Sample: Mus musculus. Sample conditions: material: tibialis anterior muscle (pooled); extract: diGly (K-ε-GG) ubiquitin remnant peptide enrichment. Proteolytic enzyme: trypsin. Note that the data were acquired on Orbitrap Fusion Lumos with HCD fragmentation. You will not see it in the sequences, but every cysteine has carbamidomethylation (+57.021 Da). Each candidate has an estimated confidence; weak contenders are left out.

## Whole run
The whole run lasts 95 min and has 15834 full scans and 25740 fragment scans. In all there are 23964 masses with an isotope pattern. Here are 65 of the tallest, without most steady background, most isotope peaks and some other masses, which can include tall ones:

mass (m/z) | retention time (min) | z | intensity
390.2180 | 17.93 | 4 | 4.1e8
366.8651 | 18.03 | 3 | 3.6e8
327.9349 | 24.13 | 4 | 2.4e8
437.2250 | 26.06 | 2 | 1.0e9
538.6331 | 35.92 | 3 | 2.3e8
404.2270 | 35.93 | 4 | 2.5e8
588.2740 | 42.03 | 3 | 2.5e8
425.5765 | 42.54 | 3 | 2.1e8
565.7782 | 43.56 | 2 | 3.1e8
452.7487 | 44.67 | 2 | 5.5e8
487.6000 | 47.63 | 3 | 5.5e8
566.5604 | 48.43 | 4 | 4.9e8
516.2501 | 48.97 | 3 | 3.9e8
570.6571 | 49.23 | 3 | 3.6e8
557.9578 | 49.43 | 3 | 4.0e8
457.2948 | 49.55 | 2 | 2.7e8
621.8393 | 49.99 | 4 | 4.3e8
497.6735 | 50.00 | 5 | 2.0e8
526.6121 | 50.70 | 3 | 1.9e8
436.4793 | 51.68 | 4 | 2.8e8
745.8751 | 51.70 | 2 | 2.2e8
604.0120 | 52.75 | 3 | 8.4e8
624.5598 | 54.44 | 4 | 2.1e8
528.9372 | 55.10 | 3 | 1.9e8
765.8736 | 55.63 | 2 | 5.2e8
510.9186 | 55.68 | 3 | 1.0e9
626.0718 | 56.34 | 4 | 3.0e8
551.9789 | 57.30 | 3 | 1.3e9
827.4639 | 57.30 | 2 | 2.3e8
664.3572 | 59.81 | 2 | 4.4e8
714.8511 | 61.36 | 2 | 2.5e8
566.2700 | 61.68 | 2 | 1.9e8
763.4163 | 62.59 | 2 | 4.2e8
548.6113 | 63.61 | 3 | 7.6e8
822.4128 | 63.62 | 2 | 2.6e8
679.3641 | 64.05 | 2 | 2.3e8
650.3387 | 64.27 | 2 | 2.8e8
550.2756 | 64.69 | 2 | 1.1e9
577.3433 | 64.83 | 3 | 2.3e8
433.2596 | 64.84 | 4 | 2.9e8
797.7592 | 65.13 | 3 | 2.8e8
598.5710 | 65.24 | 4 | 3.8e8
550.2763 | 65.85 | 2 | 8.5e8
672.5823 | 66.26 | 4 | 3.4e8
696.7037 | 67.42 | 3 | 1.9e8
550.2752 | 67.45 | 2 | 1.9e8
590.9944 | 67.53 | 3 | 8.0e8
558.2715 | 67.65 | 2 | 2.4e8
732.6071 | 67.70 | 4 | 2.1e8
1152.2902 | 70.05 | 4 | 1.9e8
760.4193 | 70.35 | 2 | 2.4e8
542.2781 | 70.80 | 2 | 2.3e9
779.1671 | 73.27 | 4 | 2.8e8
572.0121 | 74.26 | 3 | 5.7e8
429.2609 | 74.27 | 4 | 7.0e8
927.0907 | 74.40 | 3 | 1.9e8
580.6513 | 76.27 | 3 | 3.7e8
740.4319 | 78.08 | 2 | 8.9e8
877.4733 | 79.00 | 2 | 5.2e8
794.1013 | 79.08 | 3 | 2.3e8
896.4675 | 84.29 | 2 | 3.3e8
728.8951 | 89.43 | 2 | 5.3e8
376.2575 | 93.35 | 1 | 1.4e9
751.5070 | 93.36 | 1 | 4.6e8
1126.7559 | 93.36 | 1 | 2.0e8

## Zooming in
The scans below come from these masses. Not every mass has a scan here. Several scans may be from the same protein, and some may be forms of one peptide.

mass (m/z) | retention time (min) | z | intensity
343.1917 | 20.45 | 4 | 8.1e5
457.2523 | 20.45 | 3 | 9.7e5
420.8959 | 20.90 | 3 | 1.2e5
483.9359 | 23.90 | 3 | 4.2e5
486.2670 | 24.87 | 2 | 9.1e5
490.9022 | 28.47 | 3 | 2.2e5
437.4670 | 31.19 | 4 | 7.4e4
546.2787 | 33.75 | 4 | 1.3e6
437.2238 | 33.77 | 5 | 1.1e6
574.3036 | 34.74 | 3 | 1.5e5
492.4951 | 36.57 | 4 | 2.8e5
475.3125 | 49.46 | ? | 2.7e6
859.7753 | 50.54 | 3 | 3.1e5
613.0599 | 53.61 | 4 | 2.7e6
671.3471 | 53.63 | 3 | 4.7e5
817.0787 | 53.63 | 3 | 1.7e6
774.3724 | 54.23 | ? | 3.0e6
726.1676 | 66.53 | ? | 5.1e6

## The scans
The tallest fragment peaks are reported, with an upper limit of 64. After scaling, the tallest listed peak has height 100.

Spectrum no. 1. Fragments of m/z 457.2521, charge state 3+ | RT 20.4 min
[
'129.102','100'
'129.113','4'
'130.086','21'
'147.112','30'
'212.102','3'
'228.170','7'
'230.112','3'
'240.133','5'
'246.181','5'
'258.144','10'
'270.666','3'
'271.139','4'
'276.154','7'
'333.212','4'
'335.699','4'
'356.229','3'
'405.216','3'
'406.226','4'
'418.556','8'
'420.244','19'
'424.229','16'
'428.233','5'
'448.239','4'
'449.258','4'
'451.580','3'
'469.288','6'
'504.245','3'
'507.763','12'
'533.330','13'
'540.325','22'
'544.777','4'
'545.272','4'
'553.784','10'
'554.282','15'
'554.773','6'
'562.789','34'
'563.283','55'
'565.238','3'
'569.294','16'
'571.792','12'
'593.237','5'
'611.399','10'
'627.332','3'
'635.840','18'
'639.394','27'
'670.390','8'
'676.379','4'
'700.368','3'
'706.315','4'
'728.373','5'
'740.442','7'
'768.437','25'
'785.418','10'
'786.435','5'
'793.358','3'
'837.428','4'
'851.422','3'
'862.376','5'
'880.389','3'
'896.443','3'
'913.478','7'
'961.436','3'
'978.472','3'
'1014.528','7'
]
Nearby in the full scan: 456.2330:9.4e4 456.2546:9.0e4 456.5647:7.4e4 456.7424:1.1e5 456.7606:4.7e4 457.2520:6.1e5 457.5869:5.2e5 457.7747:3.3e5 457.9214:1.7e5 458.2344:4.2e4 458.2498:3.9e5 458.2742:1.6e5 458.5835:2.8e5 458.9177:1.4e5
Peaks accounted for:
147.112  y1
246.181  y2
333.212  y3
420.244  y4
533.330  y5
670.390  y6
335.699  y6^2
785.418  y7
913.478  y8
1014.528  y9
507.763  y9^2
571.792  y10^2
635.840  y11^2
424.229  y11^3
228.170  b2
356.229  b3
700.368  b6
837.428  b7
562.789  b10^2
129.102  y1-18
130.086  y1-17
896.443  y8-17
448.239  y8-18^2
563.283  y10-17^2
627.332  y11-17^2
553.784  b10-18^2
554.282  b10-17^2
451.580  prec-17^3
212.102  int QT-18
230.112  int QT
Putative peptide: VKQTQDHISSVK - 99%

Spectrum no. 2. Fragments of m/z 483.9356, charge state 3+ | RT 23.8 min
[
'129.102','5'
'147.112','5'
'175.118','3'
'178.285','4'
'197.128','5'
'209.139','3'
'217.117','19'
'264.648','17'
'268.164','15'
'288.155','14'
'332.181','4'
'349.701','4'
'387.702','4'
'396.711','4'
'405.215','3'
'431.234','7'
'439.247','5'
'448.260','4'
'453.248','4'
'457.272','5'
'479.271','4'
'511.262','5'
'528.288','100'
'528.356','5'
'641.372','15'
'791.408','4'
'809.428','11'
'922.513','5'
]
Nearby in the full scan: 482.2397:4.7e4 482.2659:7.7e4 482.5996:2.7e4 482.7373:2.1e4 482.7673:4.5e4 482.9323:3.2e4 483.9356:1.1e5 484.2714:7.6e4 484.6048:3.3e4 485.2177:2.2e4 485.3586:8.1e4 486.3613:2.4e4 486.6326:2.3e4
Peaks accounted for:
175.118  y1
431.234  y3
528.288  y4
264.648  y4^2
641.372  y5
479.271  b3
809.428  b6
405.215  b6^2
922.513  b7
511.262  y4-17
332.181  b5-18^2
791.408  b6-18
453.248  b7-17^2
209.139  a2
Putative peptide: HVK[+114.0429]TTQLPQQR - 99%

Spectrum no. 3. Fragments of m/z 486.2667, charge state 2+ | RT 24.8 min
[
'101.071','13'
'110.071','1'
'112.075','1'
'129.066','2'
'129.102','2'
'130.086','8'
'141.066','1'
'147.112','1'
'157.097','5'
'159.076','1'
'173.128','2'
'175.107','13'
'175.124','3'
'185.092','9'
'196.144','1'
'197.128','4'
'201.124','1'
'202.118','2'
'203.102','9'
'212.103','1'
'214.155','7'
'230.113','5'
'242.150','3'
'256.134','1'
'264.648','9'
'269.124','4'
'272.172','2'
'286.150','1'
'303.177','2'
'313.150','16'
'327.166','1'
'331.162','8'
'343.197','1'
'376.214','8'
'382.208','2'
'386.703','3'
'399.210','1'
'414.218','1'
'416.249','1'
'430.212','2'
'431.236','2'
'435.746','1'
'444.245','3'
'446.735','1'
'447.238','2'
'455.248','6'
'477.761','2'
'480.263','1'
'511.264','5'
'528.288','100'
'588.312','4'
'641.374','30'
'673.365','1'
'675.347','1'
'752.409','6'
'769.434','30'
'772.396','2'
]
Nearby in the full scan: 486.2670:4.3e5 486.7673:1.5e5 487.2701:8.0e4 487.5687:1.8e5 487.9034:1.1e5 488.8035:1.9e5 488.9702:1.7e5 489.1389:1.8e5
Compared with scan 2, the neutral mass is about 478.27 Da lighter. The peaks in common include scan 2's y3, y4, y4^2 and y5. Shifted by that mass: scan 2's b6 to 331.162 (b3 here), b7 to 444.245 (b4 here).
Peaks accounted for:
303.177  y2
431.236  y3
528.288  y4
264.648  y4^2
641.374  y5
769.434  y6
435.746  y7^2
203.102  b2
331.162  b3
444.245  b4
286.150  y2-17
511.264  y4-17
256.134  y4-17^2
752.409  y6-17
185.092  b2-18
313.150  b3-18
175.107  a2
416.249  a4
202.118  int TQ-28
212.103  int TQ-18
214.155  int QL-28
230.113  int TQ
242.150  int QL
343.197  int TQL
101.071  imm Q
Putative peptide: TTQLPQQR - 99%

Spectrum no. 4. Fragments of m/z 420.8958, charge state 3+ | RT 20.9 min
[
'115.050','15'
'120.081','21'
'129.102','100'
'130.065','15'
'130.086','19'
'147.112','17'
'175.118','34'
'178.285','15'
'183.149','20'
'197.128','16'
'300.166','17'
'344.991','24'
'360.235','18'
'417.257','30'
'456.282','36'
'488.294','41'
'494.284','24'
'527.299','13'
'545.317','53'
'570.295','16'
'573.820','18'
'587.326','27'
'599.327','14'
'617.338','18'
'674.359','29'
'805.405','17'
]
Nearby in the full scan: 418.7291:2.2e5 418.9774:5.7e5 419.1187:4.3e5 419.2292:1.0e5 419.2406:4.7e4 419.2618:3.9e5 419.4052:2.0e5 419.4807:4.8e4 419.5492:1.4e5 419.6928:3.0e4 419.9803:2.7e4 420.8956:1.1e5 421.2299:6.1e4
Peaks accounted for:
175.118  y1
417.257  y2
545.317  y3
674.359  y4
805.405  y5
456.282  b4
587.326  b5
570.295  b5-17
Putative peptide: KVVEMEQK[+114.0429]R - 99%

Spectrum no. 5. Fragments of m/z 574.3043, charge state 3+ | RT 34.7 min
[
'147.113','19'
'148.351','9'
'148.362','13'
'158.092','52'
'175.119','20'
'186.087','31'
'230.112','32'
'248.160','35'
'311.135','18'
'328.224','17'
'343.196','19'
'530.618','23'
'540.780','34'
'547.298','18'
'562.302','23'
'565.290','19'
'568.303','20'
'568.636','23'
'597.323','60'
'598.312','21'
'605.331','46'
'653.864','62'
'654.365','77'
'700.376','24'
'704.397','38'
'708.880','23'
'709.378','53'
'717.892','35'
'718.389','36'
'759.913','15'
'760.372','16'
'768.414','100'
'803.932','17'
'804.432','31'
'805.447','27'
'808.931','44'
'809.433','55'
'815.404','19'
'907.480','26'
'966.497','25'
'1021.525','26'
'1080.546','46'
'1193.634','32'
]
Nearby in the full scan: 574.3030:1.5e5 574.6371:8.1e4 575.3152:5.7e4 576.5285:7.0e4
Peaks accounted for:
175.119  y1
966.497  y6
1080.546  y7
540.780  y7^2
1193.634  y8
597.323  y8^2
653.864  y9^2
717.892  y10^2
768.414  y11^2
803.932  y12^2
186.087  b2
708.880  y10-18^2
709.378  y10-17^2
759.913  y11-17^2
562.302  b10-18^2
158.092  a2
568.303  prec-18^3
568.636  prec-17^3
230.112  int TQ
343.196  int TQI
654.365  y9^2 iso1
718.389  y10^2 iso1
804.432  y12^2 iso1
Putative peptide: NATQILNEKEYK[+114.0429]R - 55%; else NATQILNEK[+114.0429]EYKR - 45%

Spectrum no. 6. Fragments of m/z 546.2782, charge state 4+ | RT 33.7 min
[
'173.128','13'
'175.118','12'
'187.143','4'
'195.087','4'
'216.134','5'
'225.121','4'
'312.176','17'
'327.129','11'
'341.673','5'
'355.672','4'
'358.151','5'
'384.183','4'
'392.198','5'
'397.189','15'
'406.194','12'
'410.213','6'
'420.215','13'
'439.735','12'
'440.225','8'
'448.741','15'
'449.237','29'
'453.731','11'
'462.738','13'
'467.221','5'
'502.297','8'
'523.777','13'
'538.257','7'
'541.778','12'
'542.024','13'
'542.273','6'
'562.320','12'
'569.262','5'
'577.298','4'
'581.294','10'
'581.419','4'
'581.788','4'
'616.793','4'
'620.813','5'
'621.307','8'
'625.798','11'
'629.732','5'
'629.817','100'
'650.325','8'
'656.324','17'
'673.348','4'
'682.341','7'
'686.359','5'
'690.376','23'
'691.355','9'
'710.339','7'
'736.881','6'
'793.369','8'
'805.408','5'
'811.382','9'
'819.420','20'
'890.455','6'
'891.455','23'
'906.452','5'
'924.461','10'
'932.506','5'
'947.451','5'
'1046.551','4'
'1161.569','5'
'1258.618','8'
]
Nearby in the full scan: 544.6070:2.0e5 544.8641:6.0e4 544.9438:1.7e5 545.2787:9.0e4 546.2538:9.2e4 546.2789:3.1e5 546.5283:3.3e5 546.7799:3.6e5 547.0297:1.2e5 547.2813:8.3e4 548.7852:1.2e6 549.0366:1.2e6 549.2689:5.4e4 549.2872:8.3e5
Peaks accounted for:
175.118  y1
312.176  y2
449.237  y3
225.121  y3^2
562.320  y4
690.376  y5
819.420  y6
932.506  y7
1046.551  y8
523.777  y8^2
1161.569  y9
581.294  y9^2
1258.618  y10
629.817  y10^2
420.215  y10^3
686.359  y11^2
736.881  y12^2
805.408  y13^2
656.324  y16^3
216.134  b2
410.213  b4
710.339  b6
355.672  b6^2
811.382  b7
406.194  b7^2
924.461  b8
462.738  b8^2
625.798  b11^2
682.341  b12^2
673.348  y5-17
620.813  y10-18^2
621.307  y10-17^2
392.198  b4-18
793.369  b7-18
397.189  b7-18^2
906.452  b8-18
453.731  b8-18^2
616.793  b11-18^2
541.778  prec-18^4
542.024  prec-17^4
195.087  int GH
327.129  int PDN
358.151  int GHY
542.273  prec-17^4 iso1
Putative peptide: SKGHYHTIPDNLEQLHHR - 99%

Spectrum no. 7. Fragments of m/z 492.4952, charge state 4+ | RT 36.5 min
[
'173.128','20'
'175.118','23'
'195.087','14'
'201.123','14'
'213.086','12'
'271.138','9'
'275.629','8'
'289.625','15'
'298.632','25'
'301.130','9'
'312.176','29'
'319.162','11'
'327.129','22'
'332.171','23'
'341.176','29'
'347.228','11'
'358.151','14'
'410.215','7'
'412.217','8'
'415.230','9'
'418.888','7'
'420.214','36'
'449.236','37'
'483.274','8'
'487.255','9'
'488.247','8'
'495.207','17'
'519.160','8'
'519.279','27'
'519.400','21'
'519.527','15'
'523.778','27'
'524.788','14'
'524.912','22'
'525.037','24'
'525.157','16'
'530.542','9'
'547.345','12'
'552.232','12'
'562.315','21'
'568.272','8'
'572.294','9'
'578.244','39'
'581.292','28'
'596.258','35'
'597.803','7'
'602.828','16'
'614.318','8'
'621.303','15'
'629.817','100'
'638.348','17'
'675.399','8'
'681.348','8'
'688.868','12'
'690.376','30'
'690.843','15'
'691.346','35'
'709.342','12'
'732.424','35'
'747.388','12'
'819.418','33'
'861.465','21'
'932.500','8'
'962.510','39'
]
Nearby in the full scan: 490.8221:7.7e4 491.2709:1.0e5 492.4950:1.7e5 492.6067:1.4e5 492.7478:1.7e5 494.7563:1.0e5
Compared with scan 6, this peptide measures about 215.13 Da lighter. Shared peaks include that scan's y4, y5, y6, y7, y8^2, y9^2, y10^2 and y10^3. Moved by the same mass, divided by the ion's charge: that scan's b4 to 195.087 (b2 here), b6 to 495.207 (b4 here), b7 to 596.258 (b5 here), b7^2 to 298.632 (b5^2 here), b8 to 709.342 (b6 here).
Peaks accounted for:
175.118  y1
312.176  y2
449.236  y3
562.315  y4
690.376  y5
819.418  y6
410.215  y6^2
932.500  y7
523.778  y8^2
581.292  y9^2
629.817  y10^2
420.214  y10^3
195.087  b2
358.151  b3
495.207  b4
596.258  b5
298.632  b5^2
709.342  b6
572.294  y9-18^2
621.303  y10-17^2
578.244  b5-18
289.625  b5-18^2
681.348  a6
488.247  prec-17^4
213.086  int PD
301.130  int HY
327.129  int PDN
Putative peptide: GHYHTIPDNLEQLHHR - 99%

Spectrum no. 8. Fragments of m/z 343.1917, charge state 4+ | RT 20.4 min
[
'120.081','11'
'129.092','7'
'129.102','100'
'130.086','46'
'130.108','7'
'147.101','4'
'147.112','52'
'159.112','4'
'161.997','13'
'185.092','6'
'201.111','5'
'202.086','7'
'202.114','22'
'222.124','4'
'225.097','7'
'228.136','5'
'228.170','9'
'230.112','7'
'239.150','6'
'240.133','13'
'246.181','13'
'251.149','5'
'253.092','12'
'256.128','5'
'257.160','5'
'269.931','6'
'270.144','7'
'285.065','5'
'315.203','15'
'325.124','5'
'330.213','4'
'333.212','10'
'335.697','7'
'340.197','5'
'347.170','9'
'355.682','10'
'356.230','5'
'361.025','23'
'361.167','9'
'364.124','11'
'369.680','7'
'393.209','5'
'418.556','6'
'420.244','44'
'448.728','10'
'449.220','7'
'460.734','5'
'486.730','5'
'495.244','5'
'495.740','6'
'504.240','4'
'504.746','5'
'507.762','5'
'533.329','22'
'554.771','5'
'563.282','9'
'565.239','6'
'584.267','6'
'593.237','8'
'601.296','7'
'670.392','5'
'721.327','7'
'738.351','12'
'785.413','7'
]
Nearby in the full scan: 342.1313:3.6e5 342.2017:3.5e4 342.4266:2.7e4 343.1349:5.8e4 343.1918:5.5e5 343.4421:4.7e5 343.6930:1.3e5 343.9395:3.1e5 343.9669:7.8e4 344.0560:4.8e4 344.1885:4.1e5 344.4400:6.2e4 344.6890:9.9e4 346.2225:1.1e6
Same neutral mass as scan 1, in a different charge state and at about the same time. Shared peaks include scan 1's y2, y3, y4, y5, y6, y6^2, y7 and y9^2.
Peaks accounted for:
147.112  y1
246.181  y2
333.212  y3
420.244  y4
533.329  y5
670.392  y6
335.697  y6^2
785.413  y7
393.209  y7^2
507.762  y9^2
228.170  b2
356.230  b3
129.102  y1-18
130.086  y1-17
315.203  y3-18
202.114  y4-17^2
448.728  y8-17^2
563.282  y10-17^2
Putative peptide: VKQTQDHISSVK - 99%

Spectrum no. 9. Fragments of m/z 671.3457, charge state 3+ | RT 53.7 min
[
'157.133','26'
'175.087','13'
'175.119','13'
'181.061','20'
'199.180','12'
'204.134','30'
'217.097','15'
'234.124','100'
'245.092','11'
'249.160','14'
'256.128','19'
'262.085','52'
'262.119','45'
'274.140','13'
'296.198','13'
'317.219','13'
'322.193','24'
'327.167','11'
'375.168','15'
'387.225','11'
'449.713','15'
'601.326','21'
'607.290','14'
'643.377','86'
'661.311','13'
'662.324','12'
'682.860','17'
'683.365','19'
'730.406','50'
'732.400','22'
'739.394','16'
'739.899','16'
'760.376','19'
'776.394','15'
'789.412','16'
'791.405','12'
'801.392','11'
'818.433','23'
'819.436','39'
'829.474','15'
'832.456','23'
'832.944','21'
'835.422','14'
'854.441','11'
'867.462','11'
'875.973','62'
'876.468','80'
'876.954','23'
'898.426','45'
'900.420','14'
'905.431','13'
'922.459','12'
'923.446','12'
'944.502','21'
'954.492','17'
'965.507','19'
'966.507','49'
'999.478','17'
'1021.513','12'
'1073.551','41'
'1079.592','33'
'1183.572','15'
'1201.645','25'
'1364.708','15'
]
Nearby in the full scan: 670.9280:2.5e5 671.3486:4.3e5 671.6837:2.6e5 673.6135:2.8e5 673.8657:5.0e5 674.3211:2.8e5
Peaks accounted for:
204.134  y2
317.219  y3
643.377  y7
322.193  y7^2
730.406  y8
829.474  y9
944.502  y10
1073.551  y11
1201.645  y12
601.326  y12^2
1364.708  y13
682.860  y13^2
739.394  y14^2
832.456  y16^2
875.973  y17^2
262.119  b2
1183.572  b10
867.462  y17-17^2
245.092  b2-17
922.459  b8-17
234.124  a2
256.128  int PGT
274.140  int SSV
327.167  int PGTA
387.225  int SSVL
683.365  y13^2 iso1
739.899  y14^2 iso1
876.468  y17^2 iso1
Putative peptide: NFSSVLYKEDVSPGTAIGK - 90%

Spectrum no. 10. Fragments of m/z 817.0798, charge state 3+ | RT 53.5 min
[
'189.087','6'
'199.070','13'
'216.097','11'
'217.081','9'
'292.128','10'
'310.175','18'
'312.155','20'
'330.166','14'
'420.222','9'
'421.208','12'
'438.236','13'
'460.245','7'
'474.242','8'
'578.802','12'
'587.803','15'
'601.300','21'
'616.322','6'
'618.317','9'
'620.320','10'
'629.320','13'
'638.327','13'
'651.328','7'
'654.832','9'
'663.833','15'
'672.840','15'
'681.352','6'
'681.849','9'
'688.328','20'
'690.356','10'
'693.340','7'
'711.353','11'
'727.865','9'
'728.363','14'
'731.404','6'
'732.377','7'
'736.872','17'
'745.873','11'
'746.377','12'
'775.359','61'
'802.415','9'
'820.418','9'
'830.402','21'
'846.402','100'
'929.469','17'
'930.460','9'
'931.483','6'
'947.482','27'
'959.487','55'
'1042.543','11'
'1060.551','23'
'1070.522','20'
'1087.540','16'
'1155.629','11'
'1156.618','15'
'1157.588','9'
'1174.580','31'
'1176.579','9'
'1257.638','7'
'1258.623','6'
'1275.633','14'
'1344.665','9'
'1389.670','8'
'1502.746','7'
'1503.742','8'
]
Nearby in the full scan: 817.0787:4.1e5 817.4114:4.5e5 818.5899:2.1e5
Peaks accounted for:
310.175  y2
438.236  y3
601.300  y4
688.328  y5
775.359  y6
846.402  y7
959.487  y8
1087.540  y9
1174.580  y10
1389.670  y12
1502.746  y13
217.081  b2
330.166  b3
711.353  b6
947.482  b8
474.242  b8^2
1060.551  b9
587.803  b10^2
1275.633  b11
638.327  b11^2
681.849  b12^2
745.873  b13^2
802.415  b14^2
1070.522  b19^2
420.222  y3-18
421.208  y3-17
199.070  b2-18
312.155  b3-18
693.340  b6-18
830.402  b7-18
929.469  b8-18
1042.543  b9-18
1157.588  b10-17
578.802  b10-18^2
1257.638  b11-18
1258.623  b11-17
629.320  b11-18^2
1344.665  b12-18
672.840  b12-18^2
736.872  b13-18^2
189.087  a2
216.097  int NT
292.128  int YQ
746.377  b13^2 iso1
1503.742  y13 iso1
Putative peptide: ESLIMHHVLNTSQLASSYQYK - 99%

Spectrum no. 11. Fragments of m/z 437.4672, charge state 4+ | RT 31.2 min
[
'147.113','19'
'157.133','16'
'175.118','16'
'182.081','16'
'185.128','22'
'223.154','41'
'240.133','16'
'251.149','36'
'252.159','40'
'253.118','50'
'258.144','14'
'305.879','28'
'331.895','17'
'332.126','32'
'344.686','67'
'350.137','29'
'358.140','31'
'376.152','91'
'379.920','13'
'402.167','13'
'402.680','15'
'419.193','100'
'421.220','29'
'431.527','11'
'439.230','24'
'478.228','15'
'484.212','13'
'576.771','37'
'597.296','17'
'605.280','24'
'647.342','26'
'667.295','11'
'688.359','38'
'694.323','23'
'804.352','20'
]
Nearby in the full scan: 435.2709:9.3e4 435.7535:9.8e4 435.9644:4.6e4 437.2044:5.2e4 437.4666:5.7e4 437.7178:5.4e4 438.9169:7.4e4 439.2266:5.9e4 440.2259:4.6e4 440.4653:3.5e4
Peaks accounted for:
147.113  y1
667.295  y5
804.352  y6
402.680  y6^2
484.212  y7^2
605.280  y8^2
251.149  b2
439.230  b4
258.144  y2-18
421.220  b4-18
223.154  a2
Putative peptide: HISTVK[+114.0429]YHEDFEK - 99%

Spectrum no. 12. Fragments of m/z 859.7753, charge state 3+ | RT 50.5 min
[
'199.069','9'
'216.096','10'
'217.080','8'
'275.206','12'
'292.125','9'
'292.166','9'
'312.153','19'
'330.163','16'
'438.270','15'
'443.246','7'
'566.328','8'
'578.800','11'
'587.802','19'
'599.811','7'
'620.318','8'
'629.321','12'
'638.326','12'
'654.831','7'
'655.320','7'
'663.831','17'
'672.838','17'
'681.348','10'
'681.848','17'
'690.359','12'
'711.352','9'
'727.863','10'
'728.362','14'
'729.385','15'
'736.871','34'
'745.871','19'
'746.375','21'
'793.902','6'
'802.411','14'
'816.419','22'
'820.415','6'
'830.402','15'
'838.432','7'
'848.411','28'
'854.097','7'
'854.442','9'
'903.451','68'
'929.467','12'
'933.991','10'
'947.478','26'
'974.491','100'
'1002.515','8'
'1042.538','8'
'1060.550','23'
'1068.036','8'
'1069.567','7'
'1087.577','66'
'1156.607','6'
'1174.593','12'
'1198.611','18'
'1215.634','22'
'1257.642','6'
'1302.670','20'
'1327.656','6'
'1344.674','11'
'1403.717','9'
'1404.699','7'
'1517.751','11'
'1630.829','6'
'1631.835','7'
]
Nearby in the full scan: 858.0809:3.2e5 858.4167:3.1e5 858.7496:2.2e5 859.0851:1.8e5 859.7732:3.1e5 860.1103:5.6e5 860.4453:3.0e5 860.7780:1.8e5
Compared with scan 10, the neutral mass is about 128.09 Da heavier. The peaks in common include scan 10's b6, b8, b9, b10^2, b11^2, b12^2, b13^2 and b14^2. Shifted by that mass: that scan's y2 to 438.270 (y3 here), y3 to 566.328 (y4 here), y4 to 729.385 (y5 here), y5 to 816.419 (y6 here), y6 to 903.451 (y7 here).
Peaks accounted for:
275.206  y2
438.270  y3
566.328  y4
729.385  y5
816.419  y6
903.451  y7
974.491  y8
1087.577  y9
1215.634  y10
1302.670  y11
1403.717  y12
1517.751  y13
1630.829  y14
933.991  y16^2
1002.515  y17^2
1068.036  y18^2
217.080  b2
330.163  b3
443.246  b4
711.352  b6
848.411  b7
947.478  b8
1060.550  b9
1174.593  b10
587.802  b10^2
638.326  b11^2
681.848  b12^2
745.871  b13^2
802.411  b14^2
1069.567  y9-18
1198.611  y10-17
599.811  y10-17^2
199.069  b2-18
312.153  b3-18
830.402  b7-18
929.467  b8-18
1042.538  b9-18
1156.607  b10-18
578.800  b10-18^2
1257.642  b11-18
629.321  b11-18^2
1344.674  b12-18
672.838  b12-18^2
736.871  b13-18^2
793.902  b14-17^2
820.415  a7
854.097  prec-17^3
216.096  int NT
292.125  int YQ
292.166  int YK
746.375  b13^2 iso1
1631.835  y14 iso1
Putative peptide: ESLIMHHVLNTSQLASSYQYKK - 99%

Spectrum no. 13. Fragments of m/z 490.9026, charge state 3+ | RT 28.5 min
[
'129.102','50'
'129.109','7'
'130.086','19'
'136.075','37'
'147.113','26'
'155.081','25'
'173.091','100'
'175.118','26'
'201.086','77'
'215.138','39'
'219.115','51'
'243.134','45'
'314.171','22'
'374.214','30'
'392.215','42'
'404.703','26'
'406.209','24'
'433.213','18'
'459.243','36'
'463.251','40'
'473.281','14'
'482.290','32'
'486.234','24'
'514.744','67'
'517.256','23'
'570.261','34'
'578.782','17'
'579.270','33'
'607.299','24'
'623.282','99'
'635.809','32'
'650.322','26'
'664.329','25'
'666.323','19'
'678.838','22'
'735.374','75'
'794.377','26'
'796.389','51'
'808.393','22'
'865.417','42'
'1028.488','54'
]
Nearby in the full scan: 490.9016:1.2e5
Peaks accounted for:
147.113  y1
392.215  y4
463.251  y5
623.282  y6
865.417  y7
433.213  y7^2
1028.488  y8
514.744  y8^2
579.270  y9^2
635.809  y10^2
201.086  b2
314.171  b3
129.102  y1-18
130.086  y1-17
570.261  y9-18^2
173.091  a2
215.138  int EL-28
243.134  int EL
406.209  int YK[+114.0429]
136.075  imm Y
Putative peptide: AELEYK[+114.0429]CASSAK - 99%

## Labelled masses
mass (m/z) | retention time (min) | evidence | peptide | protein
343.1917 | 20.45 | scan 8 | VKQTQDHISSVK | Neb
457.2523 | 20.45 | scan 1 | VKQTQDHISSVK | Neb
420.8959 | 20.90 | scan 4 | KVVEMEQK[+114.0429]R | Neb
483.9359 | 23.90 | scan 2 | HVK[+114.0429]TTQLPQQR | Neb
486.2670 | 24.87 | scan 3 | TTQLPQQR | Neb
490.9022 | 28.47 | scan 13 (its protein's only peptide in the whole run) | AELEYK[+114.0429]CASSAK | Thbd (rests on one peptide)
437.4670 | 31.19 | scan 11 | HISTVK[+114.0429]YHEDFEK | Neb
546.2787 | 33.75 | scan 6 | SKGHYHTIPDNLEQLHHR | Neb
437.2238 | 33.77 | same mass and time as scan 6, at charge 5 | SKGHYHTIPDNLEQLHHR | Neb
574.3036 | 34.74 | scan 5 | NATQILNEKEYK[+114.0429]R (site uncertain) | Neb
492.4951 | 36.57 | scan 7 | GHYHTIPDNLEQLHHR | Neb
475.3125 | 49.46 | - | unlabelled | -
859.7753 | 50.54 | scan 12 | ESLIMHHVLNTSQLASSYQYKK | Neb
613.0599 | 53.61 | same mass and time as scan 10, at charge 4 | ESLIMHHVLNTSQLASSYQYK | Neb
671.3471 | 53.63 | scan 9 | NFSSVLYKEDVSPGTAIGK | Neb
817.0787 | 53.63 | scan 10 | ESLIMHHVLNTSQLASSYQYK | Neb
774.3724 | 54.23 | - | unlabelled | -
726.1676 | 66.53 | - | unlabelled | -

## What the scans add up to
- Scans 1, 2, 3, 4, 5, 6, 7, 8, 9, 10, 11 and 12: 11 peptides of Nebulin (Neb, A0A571BF58). These scans cover residues 6607-6628, 6633-6650, 6760-6772, 6907-6925, 6932-6943, 7284-7296, 7331-7339 and 7434-7444 of its 7523 residues.